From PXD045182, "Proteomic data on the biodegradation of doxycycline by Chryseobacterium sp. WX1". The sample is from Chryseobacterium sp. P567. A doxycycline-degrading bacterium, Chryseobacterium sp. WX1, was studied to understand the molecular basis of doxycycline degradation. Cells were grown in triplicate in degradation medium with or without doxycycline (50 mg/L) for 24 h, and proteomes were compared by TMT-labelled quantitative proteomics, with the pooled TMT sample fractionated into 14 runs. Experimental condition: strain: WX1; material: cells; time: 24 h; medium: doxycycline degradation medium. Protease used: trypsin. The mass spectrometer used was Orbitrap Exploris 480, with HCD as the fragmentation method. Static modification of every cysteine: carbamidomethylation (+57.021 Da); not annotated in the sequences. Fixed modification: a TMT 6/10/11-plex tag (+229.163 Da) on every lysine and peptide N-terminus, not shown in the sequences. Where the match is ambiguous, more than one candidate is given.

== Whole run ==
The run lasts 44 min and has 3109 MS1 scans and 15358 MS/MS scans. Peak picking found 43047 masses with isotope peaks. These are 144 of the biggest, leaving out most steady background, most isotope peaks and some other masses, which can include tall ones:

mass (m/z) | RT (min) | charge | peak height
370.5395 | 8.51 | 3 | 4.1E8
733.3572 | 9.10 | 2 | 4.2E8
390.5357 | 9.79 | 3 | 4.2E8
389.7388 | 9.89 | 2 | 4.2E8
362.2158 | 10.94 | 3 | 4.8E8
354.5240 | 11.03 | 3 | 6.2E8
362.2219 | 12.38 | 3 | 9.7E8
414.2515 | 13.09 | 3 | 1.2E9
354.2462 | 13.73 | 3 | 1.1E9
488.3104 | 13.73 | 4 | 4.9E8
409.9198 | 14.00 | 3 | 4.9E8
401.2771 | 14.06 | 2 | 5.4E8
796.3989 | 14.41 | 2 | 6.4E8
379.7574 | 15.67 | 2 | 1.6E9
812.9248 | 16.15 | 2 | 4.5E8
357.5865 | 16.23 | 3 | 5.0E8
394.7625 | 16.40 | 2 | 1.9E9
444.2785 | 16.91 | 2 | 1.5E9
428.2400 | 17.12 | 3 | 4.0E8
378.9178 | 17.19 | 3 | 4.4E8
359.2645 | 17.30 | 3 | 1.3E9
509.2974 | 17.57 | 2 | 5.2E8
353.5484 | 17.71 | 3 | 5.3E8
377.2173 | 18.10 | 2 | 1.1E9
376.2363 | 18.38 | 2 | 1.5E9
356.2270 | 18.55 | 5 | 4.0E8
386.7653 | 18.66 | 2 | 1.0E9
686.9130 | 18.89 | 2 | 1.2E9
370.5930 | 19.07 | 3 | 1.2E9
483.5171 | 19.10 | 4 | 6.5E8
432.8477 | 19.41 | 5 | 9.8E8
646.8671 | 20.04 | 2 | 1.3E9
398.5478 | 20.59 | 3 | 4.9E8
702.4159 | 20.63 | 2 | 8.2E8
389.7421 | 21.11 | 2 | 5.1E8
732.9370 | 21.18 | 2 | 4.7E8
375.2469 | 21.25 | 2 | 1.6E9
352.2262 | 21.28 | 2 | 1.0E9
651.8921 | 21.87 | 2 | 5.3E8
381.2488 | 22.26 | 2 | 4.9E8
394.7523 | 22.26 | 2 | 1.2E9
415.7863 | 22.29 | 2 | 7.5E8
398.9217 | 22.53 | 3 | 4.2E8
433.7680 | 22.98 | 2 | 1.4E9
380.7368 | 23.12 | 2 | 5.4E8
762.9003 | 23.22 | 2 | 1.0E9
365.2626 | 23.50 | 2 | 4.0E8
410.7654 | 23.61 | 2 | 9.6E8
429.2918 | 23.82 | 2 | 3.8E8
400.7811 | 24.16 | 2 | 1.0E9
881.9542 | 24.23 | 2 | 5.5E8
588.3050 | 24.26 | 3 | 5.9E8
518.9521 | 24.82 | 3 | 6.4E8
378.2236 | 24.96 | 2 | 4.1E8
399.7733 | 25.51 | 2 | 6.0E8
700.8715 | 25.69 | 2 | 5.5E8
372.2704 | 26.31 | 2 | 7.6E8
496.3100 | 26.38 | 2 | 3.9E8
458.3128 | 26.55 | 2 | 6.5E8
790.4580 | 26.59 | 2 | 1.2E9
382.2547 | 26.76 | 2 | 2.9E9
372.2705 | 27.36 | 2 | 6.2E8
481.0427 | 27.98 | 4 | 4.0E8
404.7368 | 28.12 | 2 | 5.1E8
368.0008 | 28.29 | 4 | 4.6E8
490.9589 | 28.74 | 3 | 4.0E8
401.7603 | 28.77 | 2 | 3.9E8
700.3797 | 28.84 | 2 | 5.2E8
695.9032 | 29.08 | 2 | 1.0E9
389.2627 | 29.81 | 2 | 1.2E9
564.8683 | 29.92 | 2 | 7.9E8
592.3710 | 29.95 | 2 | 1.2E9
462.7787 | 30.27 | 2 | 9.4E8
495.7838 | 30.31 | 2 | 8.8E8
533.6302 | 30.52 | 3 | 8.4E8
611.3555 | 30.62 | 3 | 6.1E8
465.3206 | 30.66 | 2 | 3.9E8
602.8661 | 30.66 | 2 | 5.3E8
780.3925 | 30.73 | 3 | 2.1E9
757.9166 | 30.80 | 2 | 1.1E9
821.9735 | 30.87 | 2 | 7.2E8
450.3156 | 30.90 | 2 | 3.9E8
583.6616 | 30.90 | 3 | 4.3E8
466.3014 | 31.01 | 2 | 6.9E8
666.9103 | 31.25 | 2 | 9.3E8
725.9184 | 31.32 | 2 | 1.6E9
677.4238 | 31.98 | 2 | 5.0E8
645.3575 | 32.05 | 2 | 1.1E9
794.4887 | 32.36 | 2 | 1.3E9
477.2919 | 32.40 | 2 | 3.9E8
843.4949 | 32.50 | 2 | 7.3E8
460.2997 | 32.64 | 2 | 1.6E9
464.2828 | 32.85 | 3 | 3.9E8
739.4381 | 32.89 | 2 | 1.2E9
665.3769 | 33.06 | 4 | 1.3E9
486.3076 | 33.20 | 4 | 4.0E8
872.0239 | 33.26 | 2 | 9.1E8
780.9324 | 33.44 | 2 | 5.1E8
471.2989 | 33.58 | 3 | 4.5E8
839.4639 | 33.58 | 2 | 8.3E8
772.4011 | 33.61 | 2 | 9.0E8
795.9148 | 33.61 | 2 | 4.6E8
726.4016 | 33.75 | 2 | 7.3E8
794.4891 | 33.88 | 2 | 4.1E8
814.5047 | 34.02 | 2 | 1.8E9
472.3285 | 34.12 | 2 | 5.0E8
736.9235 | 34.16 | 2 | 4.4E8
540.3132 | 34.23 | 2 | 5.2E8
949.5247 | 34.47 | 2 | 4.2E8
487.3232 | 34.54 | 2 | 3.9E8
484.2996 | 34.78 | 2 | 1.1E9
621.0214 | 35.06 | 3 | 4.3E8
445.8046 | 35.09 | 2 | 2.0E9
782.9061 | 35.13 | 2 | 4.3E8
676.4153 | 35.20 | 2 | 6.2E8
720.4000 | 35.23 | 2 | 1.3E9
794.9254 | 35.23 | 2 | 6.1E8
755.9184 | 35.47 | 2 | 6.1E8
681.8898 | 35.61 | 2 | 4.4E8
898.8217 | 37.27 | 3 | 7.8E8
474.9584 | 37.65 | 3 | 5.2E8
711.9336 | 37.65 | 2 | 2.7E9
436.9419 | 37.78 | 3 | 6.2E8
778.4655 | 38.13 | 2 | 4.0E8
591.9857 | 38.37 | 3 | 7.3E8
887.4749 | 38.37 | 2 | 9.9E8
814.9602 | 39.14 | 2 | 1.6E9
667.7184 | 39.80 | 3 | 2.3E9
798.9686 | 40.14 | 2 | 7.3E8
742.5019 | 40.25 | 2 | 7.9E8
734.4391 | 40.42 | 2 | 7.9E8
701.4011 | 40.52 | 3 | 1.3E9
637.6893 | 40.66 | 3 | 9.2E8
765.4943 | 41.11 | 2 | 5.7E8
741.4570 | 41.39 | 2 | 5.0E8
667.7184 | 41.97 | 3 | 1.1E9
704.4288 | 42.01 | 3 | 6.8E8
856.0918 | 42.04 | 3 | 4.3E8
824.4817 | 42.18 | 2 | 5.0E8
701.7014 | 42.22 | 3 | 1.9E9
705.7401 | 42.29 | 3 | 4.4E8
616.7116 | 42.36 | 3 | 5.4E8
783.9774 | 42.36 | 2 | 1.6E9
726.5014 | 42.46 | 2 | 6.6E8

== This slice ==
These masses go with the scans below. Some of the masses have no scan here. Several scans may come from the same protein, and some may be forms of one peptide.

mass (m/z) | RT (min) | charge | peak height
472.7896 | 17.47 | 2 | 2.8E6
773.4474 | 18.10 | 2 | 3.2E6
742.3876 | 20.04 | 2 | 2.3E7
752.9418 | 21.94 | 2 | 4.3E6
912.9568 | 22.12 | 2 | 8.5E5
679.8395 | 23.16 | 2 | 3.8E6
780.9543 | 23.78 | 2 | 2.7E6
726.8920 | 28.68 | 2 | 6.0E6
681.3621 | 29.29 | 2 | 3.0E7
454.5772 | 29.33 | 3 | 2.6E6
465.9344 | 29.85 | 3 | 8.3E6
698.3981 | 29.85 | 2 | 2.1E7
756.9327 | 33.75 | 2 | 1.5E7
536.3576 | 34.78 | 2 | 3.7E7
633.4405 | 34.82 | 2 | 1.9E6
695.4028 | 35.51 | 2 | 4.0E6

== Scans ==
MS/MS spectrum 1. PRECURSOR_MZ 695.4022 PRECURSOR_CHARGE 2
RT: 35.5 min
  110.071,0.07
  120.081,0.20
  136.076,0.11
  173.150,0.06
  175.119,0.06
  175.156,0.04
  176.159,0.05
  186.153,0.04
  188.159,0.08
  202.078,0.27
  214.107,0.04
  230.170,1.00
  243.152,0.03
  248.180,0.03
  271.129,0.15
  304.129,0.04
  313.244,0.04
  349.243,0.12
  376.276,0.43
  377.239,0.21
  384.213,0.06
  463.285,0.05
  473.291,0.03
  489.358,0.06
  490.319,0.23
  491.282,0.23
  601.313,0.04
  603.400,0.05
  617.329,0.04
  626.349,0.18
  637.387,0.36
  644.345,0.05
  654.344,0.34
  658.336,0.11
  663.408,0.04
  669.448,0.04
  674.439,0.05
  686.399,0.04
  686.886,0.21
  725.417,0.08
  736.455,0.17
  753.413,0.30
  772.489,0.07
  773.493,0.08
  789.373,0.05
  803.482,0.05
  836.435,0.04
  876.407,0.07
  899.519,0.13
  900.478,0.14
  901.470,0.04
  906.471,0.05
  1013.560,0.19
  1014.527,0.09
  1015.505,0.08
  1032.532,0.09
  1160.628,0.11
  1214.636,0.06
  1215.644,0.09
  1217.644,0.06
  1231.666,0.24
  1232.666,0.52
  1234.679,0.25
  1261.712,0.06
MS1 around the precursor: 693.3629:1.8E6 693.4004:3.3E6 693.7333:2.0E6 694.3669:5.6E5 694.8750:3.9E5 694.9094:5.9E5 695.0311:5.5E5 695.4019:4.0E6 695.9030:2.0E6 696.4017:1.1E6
Peptide candidates:
1. FNYVFNK 99%
From: DUF2723 domain-containing protein (EU348_11280, A0A411DN68, Chryseobacterium indologenes)
Assignments:
  110.071,0.07 <?>
  120.081,0.20 <immonium F>
  136.076,0.11 <immonium Y>
  173.150,0.06 <?>
  175.119,0.06 <?>
  175.156,0.04 <?>
  176.159,0.05 <?>
  186.153,0.04 <?>
  188.159,0.08 <?>
  202.078,0.27 <?>
  214.107,0.04 <?>
  230.170,1.00 <cleaved tag>
  243.152,0.03 <?>
  248.180,0.03 <?>
  271.129,0.15 <?>
  304.129,0.04 <?>
  313.244,0.04 <?>
  349.243,0.12 <a1>
  376.276,0.43 <y1>
  377.239,0.21 <b1>
  384.213,0.06 <?>
  463.285,0.05 <a2>
  473.291,0.03 <y2-NH3>
  489.358,0.06 <?>
  490.319,0.23 <y2>
  491.282,0.23 <b2>
  601.313,0.04 <?>
  603.400,0.05 <?>
  617.329,0.04 <?>
  626.349,0.18 <a3>
  637.387,0.36 <y3>
  644.345,0.05 <?>
  654.344,0.34 <b3>
  658.336,0.11 <?>
  663.408,0.04 <?>
  669.448,0.04 <?>
  674.439,0.05 <?>
  686.399,0.04 <prec-H2O++>
  686.886,0.21 <prec-NH3++>
  725.417,0.08 <a4>
  736.455,0.17 <y4>
  753.413,0.30 <b4>
  772.489,0.07 <?>
  773.493,0.08 <?>
  789.373,0.05 <?>
  803.482,0.05 <?>
  836.435,0.04 <?>
  876.407,0.07 <?>
  899.519,0.13 <y5>
  900.478,0.14 <b5>
  901.470,0.04 <?>
  906.471,0.05 <?>
  1013.560,0.19 <y6>
  1014.527,0.09 <b6>
  1015.505,0.08 <?>
  1032.532,0.09 <?>
  1160.628,0.11 <?>
  1214.636,0.06 <?>
  1215.644,0.09 <?>
  1217.644,0.06 <?>
  1231.666,0.24 <?>
  1232.666,0.52 <?>
  1234.679,0.25 <?>
  1261.712,0.06 <?>

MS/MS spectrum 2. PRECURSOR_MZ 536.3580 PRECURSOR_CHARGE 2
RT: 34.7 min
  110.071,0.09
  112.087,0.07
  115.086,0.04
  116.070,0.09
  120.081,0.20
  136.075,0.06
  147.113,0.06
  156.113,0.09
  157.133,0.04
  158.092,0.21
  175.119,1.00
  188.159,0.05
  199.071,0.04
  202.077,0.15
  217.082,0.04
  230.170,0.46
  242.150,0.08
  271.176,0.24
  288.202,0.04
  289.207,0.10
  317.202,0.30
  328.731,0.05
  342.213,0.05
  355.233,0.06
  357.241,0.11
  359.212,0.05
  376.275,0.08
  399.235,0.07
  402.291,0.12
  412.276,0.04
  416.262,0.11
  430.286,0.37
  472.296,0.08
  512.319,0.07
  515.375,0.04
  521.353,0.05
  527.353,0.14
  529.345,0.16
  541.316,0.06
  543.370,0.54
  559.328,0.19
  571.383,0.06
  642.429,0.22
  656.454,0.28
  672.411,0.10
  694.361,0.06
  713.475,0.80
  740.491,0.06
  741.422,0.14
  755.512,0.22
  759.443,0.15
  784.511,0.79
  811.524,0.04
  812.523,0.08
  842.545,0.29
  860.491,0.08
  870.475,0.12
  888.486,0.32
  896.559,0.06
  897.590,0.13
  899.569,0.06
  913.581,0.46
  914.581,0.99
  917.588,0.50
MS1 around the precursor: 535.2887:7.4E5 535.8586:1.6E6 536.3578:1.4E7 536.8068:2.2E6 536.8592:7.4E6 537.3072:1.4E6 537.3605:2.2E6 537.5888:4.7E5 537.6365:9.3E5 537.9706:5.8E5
Peptide candidates:
1. SIILGALR 99%
From: DNA repair protein RecN (EG352_14035, A0AAD0Z149, Chryseobacterium indologenes)
Assignments:
  110.071,0.09 <?>
  112.087,0.07 <immonium R-NH3>
  115.086,0.04 <?>
  116.070,0.09 <?>
  120.081,0.20 <?>
  136.075,0.06 <?>
  147.113,0.06 <?>
  156.113,0.09 <?>
  157.133,0.04 <?>
  158.092,0.21 <y1-NH3>
  175.119,1.00 <y1>
  188.159,0.05 <?>
  199.071,0.04 <?>
  202.077,0.15 <?>
  217.082,0.04 <?>
  230.170,0.46 <cleaved tag>
  242.150,0.08 <internal-LGA>
  271.176,0.24 <y2-NH3>
  288.202,0.04 <y2>
  289.207,0.10 <a1>
  317.202,0.30 <b1>
  328.731,0.05 <?>
  342.213,0.05 <y3-NH3>
  355.233,0.06 <internal-ILGA>
  357.241,0.11 <?>
  359.212,0.05 <?>
  376.275,0.08 <?>
  399.235,0.07 <y4-NH3>
  402.291,0.12 <a2>
  412.276,0.04 <b2-H2O>
  416.262,0.11 <y4>
  430.286,0.37 <b2>
  472.296,0.08 <?>
  512.319,0.07 <y5-NH3>
  515.375,0.04 <a3>
  521.353,0.05 <?>
  527.353,0.14 <prec-H2O++>
  529.345,0.16 <y5>
  541.316,0.06 <?>
  543.370,0.54 <b3>
  559.328,0.19 <?>
  571.383,0.06 <?>
  642.429,0.22 <y6>
  656.454,0.28 <b4>
  672.411,0.10 <?>
  694.361,0.06 <?>
  713.475,0.80 <b5>
  740.491,0.06 <?>
  741.422,0.14 <?>
  755.512,0.22 <y7>
  759.443,0.15 <?>
  784.511,0.79 <b6>
  811.524,0.04 <?>
  812.523,0.08 <?>
  842.545,0.29 <?>
  860.491,0.08 <?>
  870.475,0.12 <?>
  888.486,0.32 <?>
  896.559,0.06 <?>
  897.590,0.13 <b7>
  899.569,0.06 <?>
  913.581,0.46 <?>
  914.581,0.99 <?>
  917.588,0.50 <?>

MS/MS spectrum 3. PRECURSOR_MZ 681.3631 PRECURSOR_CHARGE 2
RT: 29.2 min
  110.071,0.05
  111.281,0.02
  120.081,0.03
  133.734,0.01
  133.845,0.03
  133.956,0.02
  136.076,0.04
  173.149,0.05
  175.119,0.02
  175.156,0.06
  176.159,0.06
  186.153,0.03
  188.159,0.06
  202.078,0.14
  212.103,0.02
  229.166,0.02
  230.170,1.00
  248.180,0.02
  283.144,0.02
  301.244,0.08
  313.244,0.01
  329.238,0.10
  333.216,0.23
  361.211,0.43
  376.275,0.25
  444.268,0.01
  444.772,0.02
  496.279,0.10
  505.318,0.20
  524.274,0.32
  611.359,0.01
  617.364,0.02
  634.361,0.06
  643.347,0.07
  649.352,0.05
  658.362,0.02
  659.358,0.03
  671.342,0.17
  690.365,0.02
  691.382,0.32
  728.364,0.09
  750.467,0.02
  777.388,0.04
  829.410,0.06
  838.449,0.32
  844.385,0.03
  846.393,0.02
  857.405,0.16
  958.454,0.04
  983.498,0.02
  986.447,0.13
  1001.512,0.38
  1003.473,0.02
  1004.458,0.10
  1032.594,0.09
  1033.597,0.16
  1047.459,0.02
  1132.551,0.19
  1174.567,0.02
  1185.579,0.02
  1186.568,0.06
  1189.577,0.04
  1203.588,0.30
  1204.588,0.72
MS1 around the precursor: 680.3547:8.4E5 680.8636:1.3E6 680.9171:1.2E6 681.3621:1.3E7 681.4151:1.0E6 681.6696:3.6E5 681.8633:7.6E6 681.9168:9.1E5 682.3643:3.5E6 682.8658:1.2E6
Peptide candidates:
1. MYFGEEK 99%
From: DUF2723 domain-containing protein (EU348_11280, A0A411DN68, Chryseobacterium indologenes)
Assignments:
  110.071,0.05 <?>
  111.281,0.02 <?>
  120.081,0.03 <immonium F>
  133.734,0.01 <?>
  133.845,0.03 <?>
  133.956,0.02 <?>
  136.076,0.04 <immonium Y>
  173.149,0.05 <?>
  175.119,0.02 <?>
  175.156,0.06 <?>
  176.159,0.06 <?>
  186.153,0.03 <?>
  188.159,0.06 <?>
  202.078,0.14 <?>
  212.103,0.02 <?>
  229.166,0.02 <?>
  230.170,1.00 <cleaved tag>
  248.180,0.02 <?>
  283.144,0.02 <?>
  301.244,0.08 <?>
  313.244,0.01 <?>
  329.238,0.10 <?>
  333.216,0.23 <a1>
  361.211,0.43 <b1>
  376.275,0.25 <y1>
  444.268,0.01 <?>
  444.772,0.02 <?>
  496.279,0.10 <a2>
  505.318,0.20 <y2>
  524.274,0.32 <b2>
  611.359,0.01 <?>
  617.364,0.02 <?>
  634.361,0.06 <y3>
  643.347,0.07 <a3>
  649.352,0.05 <?>
  658.362,0.02 <?>
  659.358,0.03 <?>
  671.342,0.17 <b3>
  690.365,0.02 <?>
  691.382,0.32 <y4>
  728.364,0.09 <b4>
  750.467,0.02 <?>
  777.388,0.04 <?>
  829.410,0.06 <a5>
  838.449,0.32 <y5>
  844.385,0.03 <?>
  846.393,0.02 <?>
  857.405,0.16 <b5>
  958.454,0.04 <a6>
  983.498,0.02 <y6-H2O>
  986.447,0.13 <b6>
  1001.512,0.38 <y6>
  1003.473,0.02 <?>
  1004.458,0.10 <?>
  1032.594,0.09 <?>
  1033.597,0.16 <?>
  1047.459,0.02 <?>
  1132.551,0.19 <?>
  1174.567,0.02 <?>
  1185.579,0.02 <?>
  1186.568,0.06 <?>
  1189.577,0.04 <?>
  1203.588,0.30 <?>
  1204.588,0.72 <?>

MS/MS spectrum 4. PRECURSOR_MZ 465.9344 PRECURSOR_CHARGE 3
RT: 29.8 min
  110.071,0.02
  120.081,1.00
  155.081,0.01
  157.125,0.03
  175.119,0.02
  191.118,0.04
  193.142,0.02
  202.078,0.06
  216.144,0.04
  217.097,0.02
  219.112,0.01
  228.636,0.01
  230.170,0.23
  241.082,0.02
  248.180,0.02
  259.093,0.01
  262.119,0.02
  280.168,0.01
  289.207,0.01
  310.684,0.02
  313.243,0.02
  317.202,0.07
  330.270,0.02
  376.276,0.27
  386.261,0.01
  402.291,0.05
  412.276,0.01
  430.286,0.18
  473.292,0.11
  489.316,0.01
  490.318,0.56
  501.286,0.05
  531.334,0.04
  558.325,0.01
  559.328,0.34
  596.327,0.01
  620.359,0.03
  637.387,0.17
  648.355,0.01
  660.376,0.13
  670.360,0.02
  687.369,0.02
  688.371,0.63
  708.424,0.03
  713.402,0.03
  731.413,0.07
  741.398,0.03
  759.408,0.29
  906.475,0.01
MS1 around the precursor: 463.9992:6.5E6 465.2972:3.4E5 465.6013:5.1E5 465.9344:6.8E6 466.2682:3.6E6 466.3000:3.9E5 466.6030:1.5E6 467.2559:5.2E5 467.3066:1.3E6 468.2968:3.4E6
Peptide candidates:
1. SIEEAFNK 99%
From: DUF4403 family protein (EU348_06115, A0A411DKA0, Chryseobacterium indologenes)
Assignments:
  110.071,0.02 <?>
  120.081,1.00 <immonium F>
  155.081,0.01 <?>
  157.125,0.03 <?>
  175.119,0.02 <?>
  191.118,0.04 <internal-AF-CO>
  193.142,0.02 <?>
  202.078,0.06 <?>
  216.144,0.04 <?>
  217.097,0.02 <?>
  219.112,0.01 <internal-AF>
  228.636,0.01 <?>
  230.170,0.23 <cleaved tag>
  241.082,0.02 <internal-EE-H2O>
  248.180,0.02 <?>
  259.093,0.01 <internal-EE>
  262.119,0.02 <internal-FN>
  280.168,0.01 <?>
  289.207,0.01 <a1>
  310.684,0.02 <y3-NH3++>
  313.243,0.02 <?>
  317.202,0.07 <b1>
  330.270,0.02 <?>
  376.276,0.27 <y1>
  386.261,0.01 <?>
  402.291,0.05 <a2>
  412.276,0.01 <b2-H2O>
  430.286,0.18 <b2>
  473.292,0.11 <y2-NH3>
  489.316,0.01 <?>
  490.318,0.56 <y2>
  501.286,0.05 <?>
  531.334,0.04 <a3>
  558.325,0.01 <?>
  559.328,0.34 <b3>
  596.327,0.01 <?>
  620.359,0.03 <y3-NH3>
  637.387,0.17 <y3>
  648.355,0.01 <?>
  660.376,0.13 <a4>
  670.360,0.02 <b4-H2O>
  687.369,0.02 <?>
  688.371,0.63 <b4>
  708.424,0.03 <y4>
  713.402,0.03 <?>
  731.413,0.07 <a5>
  741.398,0.03 <b5-H2O>
  759.408,0.29 <b5>
  906.475,0.01 <b6>

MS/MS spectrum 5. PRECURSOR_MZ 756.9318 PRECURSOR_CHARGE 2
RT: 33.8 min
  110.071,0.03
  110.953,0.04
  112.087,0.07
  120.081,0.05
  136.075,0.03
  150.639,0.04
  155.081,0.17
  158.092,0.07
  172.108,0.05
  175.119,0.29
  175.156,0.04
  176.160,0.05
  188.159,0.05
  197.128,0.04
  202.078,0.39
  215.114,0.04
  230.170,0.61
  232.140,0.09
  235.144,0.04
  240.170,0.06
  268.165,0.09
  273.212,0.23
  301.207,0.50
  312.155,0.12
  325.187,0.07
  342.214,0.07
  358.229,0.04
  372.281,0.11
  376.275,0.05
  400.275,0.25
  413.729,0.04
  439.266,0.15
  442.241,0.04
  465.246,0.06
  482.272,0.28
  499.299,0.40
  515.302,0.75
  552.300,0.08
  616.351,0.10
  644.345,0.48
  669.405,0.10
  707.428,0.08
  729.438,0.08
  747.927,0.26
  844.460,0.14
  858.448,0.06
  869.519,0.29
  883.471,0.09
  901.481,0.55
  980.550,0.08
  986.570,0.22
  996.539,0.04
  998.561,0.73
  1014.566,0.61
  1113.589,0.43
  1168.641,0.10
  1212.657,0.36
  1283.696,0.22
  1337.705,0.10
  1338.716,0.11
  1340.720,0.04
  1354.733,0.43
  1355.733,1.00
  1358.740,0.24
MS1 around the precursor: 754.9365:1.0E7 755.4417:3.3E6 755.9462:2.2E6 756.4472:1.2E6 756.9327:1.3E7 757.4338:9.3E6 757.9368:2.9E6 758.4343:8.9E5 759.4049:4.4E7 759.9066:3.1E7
Peptide candidates:
1. AVDEISGLPGIGR 99%
From: Recombination protein RecR (recR, A0AAD0YZQ3, Chryseobacterium indologenes)
Assignments:
  110.071,0.03 <?>
  110.953,0.04 <?>
  112.087,0.07 <immonium R-NH3>
  120.081,0.05 <?>
  136.075,0.03 <?>
  150.639,0.04 <?>
  155.081,0.17 <internal-PG>
  158.092,0.07 <y1-NH3>
  172.108,0.05 <?>
  175.119,0.29 <y1>
  175.156,0.04 <?>
  176.160,0.05 <?>
  188.159,0.05 <?>
  197.128,0.04 <?>
  202.078,0.39 <?>
  215.114,0.04 <y2-NH3>
  230.170,0.61 <cleaved tag>
  232.140,0.09 <y2>
  235.144,0.04 <?>
  240.170,0.06 <?>
  268.165,0.09 <internal-GLP>
  273.212,0.23 <a1>
  301.207,0.50 <b1>
  312.155,0.12 <?>
  325.187,0.07 <internal-GLPG>
  342.214,0.07 <?>
  358.229,0.04 <?>
  372.281,0.11 <a2>
  376.275,0.05 <?>
  400.275,0.25 <b2>
  413.729,0.04 <?>
  439.266,0.15 <?>
  442.241,0.04 <?>
  465.246,0.06 <?>
  482.272,0.28 <y5-NH3>
  499.299,0.40 <y5>
  515.302,0.75 <b3>
  552.300,0.08 <?>
  616.351,0.10 <a4>
  644.345,0.48 <b4>
  669.405,0.10 <y7>
  707.428,0.08 <?>
  729.438,0.08 <?>
  747.927,0.26 <prec-H2O++>
  844.460,0.14 <b6>
  858.448,0.06 <?>
  869.519,0.29 <y9>
  883.471,0.09 <b7-H2O>
  901.481,0.55 <b7>
  980.550,0.08 <y10-H2O>
  986.570,0.22 <a8>
  996.539,0.04 <?>
  998.561,0.73 <y10>
  1014.566,0.61 <b8>
  1113.589,0.43 <y11>
  1168.641,0.10 <b10>
  1212.657,0.36 <y12>
  1283.696,0.22 <?>
  1337.705,0.10 <?>
  1338.716,0.11 <?>
  1340.720,0.04 <?>
  1354.733,0.43 <?>
  1355.733,1.00 <?>
  1358.740,0.24 <?>

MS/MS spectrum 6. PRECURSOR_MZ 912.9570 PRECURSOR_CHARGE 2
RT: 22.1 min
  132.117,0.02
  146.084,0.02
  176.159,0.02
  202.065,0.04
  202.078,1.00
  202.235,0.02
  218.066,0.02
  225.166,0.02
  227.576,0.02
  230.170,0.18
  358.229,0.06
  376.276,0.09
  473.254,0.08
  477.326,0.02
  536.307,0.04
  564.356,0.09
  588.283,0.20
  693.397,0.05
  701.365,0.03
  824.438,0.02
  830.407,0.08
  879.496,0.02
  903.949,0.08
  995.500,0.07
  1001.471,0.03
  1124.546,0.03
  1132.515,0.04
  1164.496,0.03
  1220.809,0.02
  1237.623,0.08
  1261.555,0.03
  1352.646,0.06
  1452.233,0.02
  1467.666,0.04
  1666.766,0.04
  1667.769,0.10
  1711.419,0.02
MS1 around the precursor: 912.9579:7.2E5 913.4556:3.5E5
Peptide candidates:
1. QN[Deamidated]DLEGNMESTK 99%
From: DUF2723 domain-containing protein (EU348_11280, A0A411DN68, Chryseobacterium indologenes)
Assignments:
  132.117,0.02 <?>
  146.084,0.02 <?>
  176.159,0.02 <?>
  202.065,0.04 <?>
  202.078,1.00 <?>
  202.235,0.02 <?>
  218.066,0.02 <?>
  225.166,0.02 <?>
  227.576,0.02 <?>
  230.170,0.18 <cleaved tag>
  358.229,0.06 <b1>
  376.276,0.09 <y1>
  473.254,0.08 <b2>
  477.326,0.02 <y2>
  536.307,0.04 <?>
  564.356,0.09 <y3>
  588.283,0.20 <b3>
  693.397,0.05 <y4>
  701.365,0.03 <b4>
  824.438,0.02 <y5>
  830.407,0.08 <b5>
  879.496,0.02 <?>
  903.949,0.08 <prec-H2O++>
  995.500,0.07 <y7>
  1001.471,0.03 <b7>
  1124.546,0.03 <y8>
  1132.515,0.04 <b8>
  1164.496,0.03 <?>
  1220.809,0.02 <?>
  1237.623,0.08 <y9>
  1261.555,0.03 <b9>
  1352.646,0.06 <y10>
  1452.233,0.02 <?>
  1467.666,0.04 <y11>
  1666.766,0.04 <?>
  1667.769,0.10 <?>
  1711.419,0.02 <?>

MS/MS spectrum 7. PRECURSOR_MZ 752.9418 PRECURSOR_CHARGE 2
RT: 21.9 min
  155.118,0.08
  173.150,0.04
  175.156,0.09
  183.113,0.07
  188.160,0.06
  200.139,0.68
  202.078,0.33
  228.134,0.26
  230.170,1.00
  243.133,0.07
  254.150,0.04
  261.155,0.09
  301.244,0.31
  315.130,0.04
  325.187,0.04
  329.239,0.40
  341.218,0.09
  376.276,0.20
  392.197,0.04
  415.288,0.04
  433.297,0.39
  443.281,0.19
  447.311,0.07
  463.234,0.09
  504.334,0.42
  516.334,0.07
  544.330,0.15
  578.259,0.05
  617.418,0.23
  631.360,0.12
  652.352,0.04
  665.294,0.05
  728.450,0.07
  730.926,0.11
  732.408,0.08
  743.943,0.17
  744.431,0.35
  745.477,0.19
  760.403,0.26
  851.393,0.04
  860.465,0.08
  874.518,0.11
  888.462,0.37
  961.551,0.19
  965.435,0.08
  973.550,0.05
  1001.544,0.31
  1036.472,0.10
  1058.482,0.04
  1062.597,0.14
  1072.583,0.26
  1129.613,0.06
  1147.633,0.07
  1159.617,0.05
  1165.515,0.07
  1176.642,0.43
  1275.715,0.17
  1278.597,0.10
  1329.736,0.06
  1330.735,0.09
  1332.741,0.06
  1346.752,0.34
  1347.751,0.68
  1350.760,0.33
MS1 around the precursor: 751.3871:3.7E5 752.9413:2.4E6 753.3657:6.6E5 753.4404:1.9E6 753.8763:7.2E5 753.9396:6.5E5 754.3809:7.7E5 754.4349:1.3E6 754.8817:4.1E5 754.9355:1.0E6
Peptide candidates:
1. VNTSEQLAGK 99%
From: TonB-dependent receptor (EU348_13775, A0A411DPA5, Chryseobacterium indologenes)
Assignments:
  155.118,0.08 <?>
  173.150,0.04 <?>
  175.156,0.09 <?>
  183.113,0.07 <?>
  188.160,0.06 <?>
  200.139,0.68 <?>
  202.078,0.33 <?>
  228.134,0.26 <?>
  230.170,1.00 <cleaved tag>
  243.133,0.07 <?>
  254.150,0.04 <?>
  261.155,0.09 <?>
  301.244,0.31 <a1>
  315.130,0.04 <?>
  325.187,0.04 <?>
  329.239,0.40 <b1>
  341.218,0.09 <?>
  376.276,0.20 <y1>
  392.197,0.04 <?>
  415.288,0.04 <a2>
  433.297,0.39 <y2>
  443.281,0.19 <b2>
  447.311,0.07 <?>
  463.234,0.09 <?>
  504.334,0.42 <y3>
  516.334,0.07 <a3>
  544.330,0.15 <b3>
  578.259,0.05 <?>
  617.418,0.23 <y4>
  631.360,0.12 <b4>
  652.352,0.04 <?>
  665.294,0.05 <?>
  728.450,0.07 <y5-NH3>
  730.926,0.11 <?>
  732.408,0.08 <a5>
  743.943,0.17 <?>
  744.431,0.35 <prec-NH3++>
  745.477,0.19 <y5>
  760.403,0.26 <b5>
  851.393,0.04 <?>
  860.465,0.08 <a6>
  874.518,0.11 <y6>
  888.462,0.37 <b6>
  961.551,0.19 <y7>
  965.435,0.08 <?>
  973.550,0.05 <a7>
  1001.544,0.31 <b7>
  1036.472,0.10 <?>
  1058.482,0.04 <?>
  1062.597,0.14 <y8>
  1072.583,0.26 <b8>
  1129.613,0.06 <b9>
  1147.633,0.07 <?>
  1159.617,0.05 <y9-NH3>
  1165.515,0.07 <?>
  1176.642,0.43 <y9>
  1275.715,0.17 <?>
  1278.597,0.10 <?>
  1329.736,0.06 <?>
  1330.735,0.09 <?>
  1332.741,0.06 <?>
  1346.752,0.34 <?>
  1347.751,0.68 <?>
  1350.760,0.33 <?>

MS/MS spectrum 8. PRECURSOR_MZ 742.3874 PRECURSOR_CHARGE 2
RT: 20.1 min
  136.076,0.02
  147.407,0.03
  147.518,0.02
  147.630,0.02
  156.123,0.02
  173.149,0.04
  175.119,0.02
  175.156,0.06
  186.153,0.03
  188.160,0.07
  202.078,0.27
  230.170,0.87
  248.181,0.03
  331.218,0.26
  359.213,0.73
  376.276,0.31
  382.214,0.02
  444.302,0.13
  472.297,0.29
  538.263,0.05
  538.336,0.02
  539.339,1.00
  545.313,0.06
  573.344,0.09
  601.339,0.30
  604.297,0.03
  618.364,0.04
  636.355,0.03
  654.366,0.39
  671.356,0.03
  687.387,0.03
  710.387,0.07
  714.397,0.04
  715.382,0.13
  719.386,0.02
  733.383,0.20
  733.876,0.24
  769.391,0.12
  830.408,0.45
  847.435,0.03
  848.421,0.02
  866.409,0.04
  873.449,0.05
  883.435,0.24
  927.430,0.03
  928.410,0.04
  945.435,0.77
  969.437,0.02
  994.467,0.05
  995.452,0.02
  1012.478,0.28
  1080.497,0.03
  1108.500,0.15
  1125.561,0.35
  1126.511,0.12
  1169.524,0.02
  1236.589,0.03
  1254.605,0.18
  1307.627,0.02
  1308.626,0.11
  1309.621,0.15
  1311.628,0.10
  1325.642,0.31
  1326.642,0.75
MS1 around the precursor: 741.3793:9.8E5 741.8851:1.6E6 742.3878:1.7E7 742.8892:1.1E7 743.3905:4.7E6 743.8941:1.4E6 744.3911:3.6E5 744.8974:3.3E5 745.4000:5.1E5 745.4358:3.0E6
Peptide candidates:
1. EIENDDYK 99%
From: Uncharacterized protein (EU348_15415, A0A411DQ86, Chryseobacterium indologenes)
Assignments:
  136.076,0.02 <immonium Y>
  147.407,0.03 <?>
  147.518,0.02 <?>
  147.630,0.02 <?>
  156.123,0.02 <?>
  173.149,0.04 <?>
  175.119,0.02 <?>
  175.156,0.06 <?>
  186.153,0.03 <?>
  188.160,0.07 <?>
  202.078,0.27 <?>
  230.170,0.87 <cleaved tag>
  248.181,0.03 <?>
  331.218,0.26 <a1>
  359.213,0.73 <b1>
  376.276,0.31 <y1>
  382.214,0.02 <?>
  444.302,0.13 <a2>
  472.297,0.29 <b2>
  538.263,0.05 <?>
  538.336,0.02 <?>
  539.339,1.00 <y2>
  545.313,0.06 <?>
  573.344,0.09 <a3>
  601.339,0.30 <b3>
  604.297,0.03 <?>
  618.364,0.04 <?>
  636.355,0.03 <y3-H2O>
  654.366,0.39 <y3>
  671.356,0.03 <?>
  687.387,0.03 <a4>
  710.387,0.07 <?>
  714.397,0.04 <?>
  715.382,0.13 <b4>
  719.386,0.02 <?>
  733.383,0.20 <prec-H2O++>
  733.876,0.24 <prec-NH3++>
  769.391,0.12 <y4>
  830.408,0.45 <b5>
  847.435,0.03 <?>
  848.421,0.02 <?>
  866.409,0.04 <y5-NH3>
  873.449,0.05 <?>
  883.435,0.24 <y5>
  927.430,0.03 <b6-H2O>
  928.410,0.04 <b6-NH3>
  945.435,0.77 <b6>
  969.437,0.02 <?>
  994.467,0.05 <y6-H2O>
  995.452,0.02 <y6-NH3>
  1012.478,0.28 <y6>
  1080.497,0.03 <?>
  1108.500,0.15 <b7>
  1125.561,0.35 <y7>
  1126.511,0.12 <?>
  1169.524,0.02 <?>
  1236.589,0.03 <?>
  1254.605,0.18 <?>
  1307.627,0.02 <?>
  1308.626,0.11 <?>
  1309.621,0.15 <?>
  1311.628,0.10 <?>
  1325.642,0.31 <?>
  1326.642,0.75 <?>

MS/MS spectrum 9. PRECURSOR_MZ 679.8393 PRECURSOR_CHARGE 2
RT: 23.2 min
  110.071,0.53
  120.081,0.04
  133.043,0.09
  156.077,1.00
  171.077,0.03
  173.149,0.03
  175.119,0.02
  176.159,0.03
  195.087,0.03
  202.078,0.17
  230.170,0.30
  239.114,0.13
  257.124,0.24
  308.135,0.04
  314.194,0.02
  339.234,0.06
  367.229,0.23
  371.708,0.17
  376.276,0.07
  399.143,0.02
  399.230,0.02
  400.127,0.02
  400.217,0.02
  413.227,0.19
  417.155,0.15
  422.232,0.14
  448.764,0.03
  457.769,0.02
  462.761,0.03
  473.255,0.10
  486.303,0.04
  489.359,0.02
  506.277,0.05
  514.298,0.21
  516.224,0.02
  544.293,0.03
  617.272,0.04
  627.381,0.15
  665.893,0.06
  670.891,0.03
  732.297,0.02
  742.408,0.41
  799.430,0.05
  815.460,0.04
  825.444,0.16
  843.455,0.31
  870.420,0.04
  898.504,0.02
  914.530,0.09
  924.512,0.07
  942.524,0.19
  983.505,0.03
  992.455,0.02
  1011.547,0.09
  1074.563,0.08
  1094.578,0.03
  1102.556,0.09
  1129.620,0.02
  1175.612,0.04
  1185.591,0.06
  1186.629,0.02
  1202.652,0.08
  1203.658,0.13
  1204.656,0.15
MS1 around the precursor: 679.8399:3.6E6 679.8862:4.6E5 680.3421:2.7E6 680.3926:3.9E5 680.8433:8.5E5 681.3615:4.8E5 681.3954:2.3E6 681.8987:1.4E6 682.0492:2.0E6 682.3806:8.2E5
Peptide candidates:
1. HFLDTVCTH 99%
From: Probable ATP-binding protein YbiT (EG352_17465, A0AAD1DX06, Chryseobacterium indologenes)
Assignments:
  110.071,0.53 <immonium H>
  120.081,0.04 <immonium F>
  133.043,0.09 <immonium C(cam)>
  156.077,1.00 <y1>
  171.077,0.03 <?>
  173.149,0.03 <?>
  175.119,0.02 <?>
  176.159,0.03 <?>
  195.087,0.03 <?>
  202.078,0.17 <?>
  230.170,0.30 <cleaved tag>
  239.114,0.13 <y2-H2O>
  257.124,0.24 <y2>
  308.135,0.04 <?>
  314.194,0.02 <?>
  339.234,0.06 <a1>
  367.229,0.23 <b1>
  371.708,0.17 <b4++>
  376.276,0.07 <?>
  399.143,0.02 <y3-H2O>
  399.230,0.02 <?>
  400.127,0.02 <?>
  400.217,0.02 <?>
  413.227,0.19 <b5-H2O++>
  417.155,0.15 <y3>
  422.232,0.14 <b5++>
  448.764,0.03 <?>
  457.769,0.02 <?>
  462.761,0.03 <b6-H2O++>
  473.255,0.10 <?>
  486.303,0.04 <a2>
  489.359,0.02 <?>
  506.277,0.05 <?>
  514.298,0.21 <b2>
  516.224,0.02 <y4>
  544.293,0.03 <?>
  617.272,0.04 <y5>
  627.381,0.15 <b3>
  665.893,0.06 <?>
  670.891,0.03 <?>
  732.297,0.02 <y6>
  742.408,0.41 <b4>
  799.430,0.05 <?>
  815.460,0.04 <a5>
  825.444,0.16 <b5-H2O>
  843.455,0.31 <b5>
  870.420,0.04 <?>
  898.504,0.02 <?>
  914.530,0.09 <a6>
  924.512,0.07 <b6-H2O>
  942.524,0.19 <b6>
  983.505,0.03 <?>
  992.455,0.02 <y8>
  1011.547,0.09 <?>
  1074.563,0.08 <a7>
  1094.578,0.03 <?>
  1102.556,0.09 <b7>
  1129.620,0.02 <?>
  1175.612,0.04 <?>
  1185.591,0.06 <b8-H2O>
  1186.629,0.02 <?>
  1202.652,0.08 <?>
  1203.658,0.13 <?>
  1204.656,0.15 <?>

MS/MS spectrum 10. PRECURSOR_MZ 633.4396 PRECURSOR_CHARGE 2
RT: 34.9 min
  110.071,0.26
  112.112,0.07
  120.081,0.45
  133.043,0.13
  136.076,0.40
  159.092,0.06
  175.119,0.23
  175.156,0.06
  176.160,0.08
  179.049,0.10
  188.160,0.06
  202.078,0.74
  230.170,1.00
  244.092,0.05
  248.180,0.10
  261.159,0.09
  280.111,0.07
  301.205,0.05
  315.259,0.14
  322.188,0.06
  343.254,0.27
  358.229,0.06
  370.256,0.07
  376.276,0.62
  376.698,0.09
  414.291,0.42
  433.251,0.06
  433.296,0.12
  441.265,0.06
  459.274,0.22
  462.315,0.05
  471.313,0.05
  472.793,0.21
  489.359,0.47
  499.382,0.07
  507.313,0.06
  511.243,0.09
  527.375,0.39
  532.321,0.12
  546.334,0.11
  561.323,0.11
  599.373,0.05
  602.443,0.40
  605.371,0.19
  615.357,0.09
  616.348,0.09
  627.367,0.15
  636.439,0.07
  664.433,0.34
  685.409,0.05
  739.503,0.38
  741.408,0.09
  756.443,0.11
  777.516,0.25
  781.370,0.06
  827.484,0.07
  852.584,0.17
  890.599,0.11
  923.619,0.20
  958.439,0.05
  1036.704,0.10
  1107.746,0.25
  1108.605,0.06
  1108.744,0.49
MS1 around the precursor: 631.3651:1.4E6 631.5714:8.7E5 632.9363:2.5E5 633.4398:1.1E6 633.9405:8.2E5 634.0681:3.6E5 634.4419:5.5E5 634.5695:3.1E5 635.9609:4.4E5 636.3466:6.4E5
Peptide candidates:
1. LALHLLK 98%
From: Recombination protein RecR (recR, A0AAD0YZQ3, Chryseobacterium indologenes)
Assignments:
  110.071,0.26 <immonium H>
  112.112,0.07 <?>
  120.081,0.45 <?>
  133.043,0.13 <?>
  136.076,0.40 <?>
  159.092,0.06 <?>
  175.119,0.23 <?>
  175.156,0.06 <?>
  176.160,0.08 <?>
  179.049,0.10 <?>
  188.160,0.06 <?>
  202.078,0.74 <?>
  230.170,1.00 <cleaved tag>
  244.092,0.05 <?>
  248.180,0.10 <?>
  261.159,0.09 <?>
  280.111,0.07 <?>
  301.205,0.05 <?>
  315.259,0.14 <a1>
  322.188,0.06 <internal-ALH>
  343.254,0.27 <b1>
  358.229,0.06 <?>
  370.256,0.07 <y4++>
  376.276,0.62 <y1>
  376.698,0.09 <?>
  414.291,0.42 <b2>
  433.251,0.06 <?>
  433.296,0.12 <?>
  441.265,0.06 <?>
  459.274,0.22 <?>
  462.315,0.05 <y6++>
  471.313,0.05 <?>
  472.793,0.21 <?>
  489.359,0.47 <y2>
  499.382,0.07 <a3>
  507.313,0.06 <?>
  511.243,0.09 <?>
  527.375,0.39 <b3>
  532.321,0.12 <?>
  546.334,0.11 <?>
  561.323,0.11 <?>
  599.373,0.05 <?>
  602.443,0.40 <y3>
  605.371,0.19 <?>
  615.357,0.09 <?>
  616.348,0.09 <?>
  627.367,0.15 <?>
  636.439,0.07 <a4>
  664.433,0.34 <b4>
  685.409,0.05 <?>
  739.503,0.38 <y4>
  741.408,0.09 <?>
  756.443,0.11 <?>
  777.516,0.25 <b5>
  781.370,0.06 <?>
  827.484,0.07 <?>
  852.584,0.17 <y5>
  890.599,0.11 <b6>
  923.619,0.20 <y6>
  958.439,0.05 <?>
  1036.704,0.10 <?>
  1107.746,0.25 <?>
  1108.605,0.06 <?>
  1108.744,0.49 <?>

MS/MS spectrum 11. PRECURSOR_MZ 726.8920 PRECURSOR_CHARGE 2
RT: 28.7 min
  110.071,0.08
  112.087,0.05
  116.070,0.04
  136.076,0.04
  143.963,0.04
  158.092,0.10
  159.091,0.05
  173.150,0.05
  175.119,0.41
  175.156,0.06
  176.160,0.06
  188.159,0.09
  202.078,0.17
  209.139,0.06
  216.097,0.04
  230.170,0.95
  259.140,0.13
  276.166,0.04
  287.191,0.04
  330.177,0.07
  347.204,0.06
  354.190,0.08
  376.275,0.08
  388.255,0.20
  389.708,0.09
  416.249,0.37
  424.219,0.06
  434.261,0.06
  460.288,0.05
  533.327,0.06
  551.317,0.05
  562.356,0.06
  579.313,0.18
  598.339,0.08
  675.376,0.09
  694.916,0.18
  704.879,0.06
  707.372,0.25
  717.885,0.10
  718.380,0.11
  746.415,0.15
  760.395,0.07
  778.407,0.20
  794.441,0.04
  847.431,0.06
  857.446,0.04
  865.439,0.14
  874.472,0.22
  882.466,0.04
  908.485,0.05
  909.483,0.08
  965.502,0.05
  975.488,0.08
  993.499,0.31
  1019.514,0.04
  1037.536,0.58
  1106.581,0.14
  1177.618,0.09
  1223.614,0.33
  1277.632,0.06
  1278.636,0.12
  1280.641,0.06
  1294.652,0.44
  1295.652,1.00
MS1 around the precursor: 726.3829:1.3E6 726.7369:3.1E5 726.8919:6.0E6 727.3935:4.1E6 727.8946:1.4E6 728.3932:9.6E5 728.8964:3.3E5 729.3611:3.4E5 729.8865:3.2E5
Peptide candidates:
1. WYQASQLATR 99%
From: Probable ATP-binding protein YbiT (EG352_17465, A0AAD1DX06, Chryseobacterium indologenes)
Assignments:
  110.071,0.08 <?>
  112.087,0.05 <immonium R-NH3>
  116.070,0.04 <?>
  136.076,0.04 <immonium Y>
  143.963,0.04 <?>
  158.092,0.10 <y1-NH3>
  159.091,0.05 <immonium W>
  173.150,0.05 <?>
  175.119,0.41 <y1>
  175.156,0.06 <?>
  176.160,0.06 <?>
  188.159,0.09 <?>
  202.078,0.17 <?>
  209.139,0.06 <?>
  216.097,0.04 <internal-SQ>
  230.170,0.95 <cleaved tag>
  259.140,0.13 <y2-NH3>
  276.166,0.04 <y2>
  287.191,0.04 <?>
  330.177,0.07 <y3-NH3>
  347.204,0.06 <y3>
  354.190,0.08 <?>
  376.275,0.08 <?>
  388.255,0.20 <a1>
  389.708,0.09 <?>
  416.249,0.37 <b1>
  424.219,0.06 <?>
  434.261,0.06 <?>
  460.288,0.05 <y4>
  533.327,0.06 <?>
  551.317,0.05 <a2>
  562.356,0.06 <?>
  579.313,0.18 <b2>
  598.339,0.08 <?>
  675.376,0.09 <y6>
  694.916,0.18 <?>
  704.879,0.06 <?>
  707.372,0.25 <b3>
  717.885,0.10 <prec-H2O++>
  718.380,0.11 <prec-NH3++>
  746.415,0.15 <y7>
  760.395,0.07 <b4-H2O>
  778.407,0.20 <b4>
  794.441,0.04 <?>
  847.431,0.06 <b5-H2O>
  857.446,0.04 <y8-NH3>
  865.439,0.14 <b5>
  874.472,0.22 <y8>
  882.466,0.04 <?>
  908.485,0.05 <?>
  909.483,0.08 <?>
  965.502,0.05 <a6>
  975.488,0.08 <b6-H2O>
  993.499,0.31 <b6>
  1019.514,0.04 <?>
  1037.536,0.58 <y9>
  1106.581,0.14 <b7>
  1177.618,0.09 <b8>
  1223.614,0.33 <?>
  1277.632,0.06 <?>
  1278.636,0.12 <?>
  1280.641,0.06 <?>
  1294.652,0.44 <?>
  1295.652,1.00 <?>

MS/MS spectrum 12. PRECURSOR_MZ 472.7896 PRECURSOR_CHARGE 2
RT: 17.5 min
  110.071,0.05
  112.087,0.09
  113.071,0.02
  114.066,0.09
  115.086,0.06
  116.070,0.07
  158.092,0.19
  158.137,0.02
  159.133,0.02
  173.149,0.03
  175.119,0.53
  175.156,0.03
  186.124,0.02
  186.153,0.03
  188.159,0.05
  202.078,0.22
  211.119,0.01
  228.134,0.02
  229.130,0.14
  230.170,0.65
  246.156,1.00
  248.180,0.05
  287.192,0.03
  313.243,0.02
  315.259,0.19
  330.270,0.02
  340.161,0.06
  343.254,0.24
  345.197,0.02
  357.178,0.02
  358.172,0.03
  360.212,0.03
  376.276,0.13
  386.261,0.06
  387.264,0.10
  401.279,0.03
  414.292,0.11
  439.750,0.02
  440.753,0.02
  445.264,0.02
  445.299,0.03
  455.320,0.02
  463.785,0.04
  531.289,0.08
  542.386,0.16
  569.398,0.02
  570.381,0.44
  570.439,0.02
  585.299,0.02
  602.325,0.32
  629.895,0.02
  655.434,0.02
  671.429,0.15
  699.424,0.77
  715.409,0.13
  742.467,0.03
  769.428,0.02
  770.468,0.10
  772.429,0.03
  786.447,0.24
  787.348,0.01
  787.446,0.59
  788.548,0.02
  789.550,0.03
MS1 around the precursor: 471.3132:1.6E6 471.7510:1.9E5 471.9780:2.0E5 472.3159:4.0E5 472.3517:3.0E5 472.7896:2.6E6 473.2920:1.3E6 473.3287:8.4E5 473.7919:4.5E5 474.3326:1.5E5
Peptide candidates:
1. IAGVEAR 40%
From: Glycogen synthase (glgA, A0A411DKZ4, Chryseobacterium indologenes), if the peptide is right
Assignments:
  110.071,0.05 <?>
  112.087,0.09 <immonium R-NH3>
  113.071,0.02 <?>
  114.066,0.09 <?>
  115.086,0.06 <?>
  116.070,0.07 <?>
  158.092,0.19 <y1-NH3>
  158.137,0.02 <?>
  159.133,0.02 <?>
  173.149,0.03 <?>
  175.119,0.53 <y1>
  175.156,0.03 <?>
  186.124,0.02 <?>
  186.153,0.03 <?>
  188.159,0.05 <?>
  202.078,0.22 <?>
  211.119,0.01 <?>
  228.134,0.02 <internal-AGV>
  229.130,0.14 <y2-NH3>
  230.170,0.65 <cleaved tag>
  246.156,1.00 <y2>
  248.180,0.05 <?>
  287.192,0.03 <?>
  313.243,0.02 <?>
  315.259,0.19 <a1>
  330.270,0.02 <?>
  340.161,0.06 <?>
  343.254,0.24 <b1>
  345.197,0.02 <?>
  357.178,0.02 <internal-AGVE>
  358.172,0.03 <y3-NH3>
  360.212,0.03 <?>
  376.276,0.13 <?>
  386.261,0.06 <?>
  387.264,0.10 <?>
  401.279,0.03 <?>
  414.292,0.11 <b2>
  439.750,0.02 <?>
  440.753,0.02 <?>
  445.264,0.02 <?>
  445.299,0.03 <?>
  455.320,0.02 <?>
  463.785,0.04 <prec-H2O++>
  531.289,0.08 <y5>
  542.386,0.16 <a4>
  569.398,0.02 <?>
  570.381,0.44 <b4>
  570.439,0.02 <?>
  585.299,0.02 <y6-NH3>
  602.325,0.32 <y6>
  629.895,0.02 <?>
  655.434,0.02 <?>
  671.429,0.15 <a5>
  699.424,0.77 <b5>
  715.409,0.13 <?>
  742.467,0.03 <a6>
  769.428,0.02 <?>
  770.468,0.10 <b6>
  772.429,0.03 <?>
  786.447,0.24 <?>
  787.348,0.01 <?>
  787.446,0.59 <?>
  788.548,0.02 <?>
  789.550,0.03 <?>

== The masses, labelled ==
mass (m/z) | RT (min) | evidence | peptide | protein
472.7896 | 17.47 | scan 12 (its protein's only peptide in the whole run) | IAGVEAR (only a guess) | glgA, if the peptide is right (rests on one peptide)
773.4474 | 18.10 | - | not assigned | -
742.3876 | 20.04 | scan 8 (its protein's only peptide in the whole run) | EIENDDYK | Uncharacterized protein (A0A411DQ86) (rests on one peptide)
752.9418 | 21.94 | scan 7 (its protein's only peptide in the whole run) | VNTSEQLAGK | TonB-dependent receptor (A0A411DPA5) (rests on one peptide)
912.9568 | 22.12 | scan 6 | QN[Deamidated]DLEGNMESTK | DUF2723 domain-containing protein (A0A411DN68)
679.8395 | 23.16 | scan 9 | HFLDTVCTH | Probable ATP-binding protein YbiT (A0AAD1DX06)
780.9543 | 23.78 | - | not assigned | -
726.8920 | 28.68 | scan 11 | WYQASQLATR | Probable ATP-binding protein YbiT (A0AAD1DX06)
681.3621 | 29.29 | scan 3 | MYFGEEK | DUF2723 domain-containing protein (A0A411DN68)
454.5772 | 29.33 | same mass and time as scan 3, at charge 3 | MYFGEEK | DUF2723 domain-containing protein (A0A411DN68)
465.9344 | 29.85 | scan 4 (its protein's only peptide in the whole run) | SIEEAFNK | DUF4403 family protein (A0A411DKA0) (rests on one peptide)
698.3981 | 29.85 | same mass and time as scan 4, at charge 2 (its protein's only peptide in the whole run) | SIEEAFNK | DUF4403 family protein (A0A411DKA0) (rests on one peptide)
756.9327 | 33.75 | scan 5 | AVDEISGLPGIGR | recR
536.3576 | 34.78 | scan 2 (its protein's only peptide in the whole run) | SIILGALR | DNA repair protein RecN (A0AAD0Z149) (rests on one peptide)
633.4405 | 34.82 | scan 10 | LALHLLK | recR
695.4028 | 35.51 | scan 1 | FNYVFNK | DUF2723 domain-containing protein (A0A411DN68)

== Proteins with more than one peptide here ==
- Scans 1, 3 and 6: 3 peptides of DUF2723 domain-containing protein (EU348_11280, A0A411DN68, Chryseobacterium indologenes). These scans cover residues 394-400, 509-520 and 814-820 of its 1161 residues.
- Scans 5 and 10: 2 peptides of Recombination protein RecR (recR, A0AAD0YZQ3, Chryseobacterium indologenes). These scans cover residues 11-23 and 29-35 of its 203 residues.
- Scans 9 and 11: 2 peptides of Probable ATP-binding protein YbiT (EG352_17465, A0AAD1DX06, Chryseobacterium indologenes). These scans cover residues 213-221 and 240-249 of its 540 residues.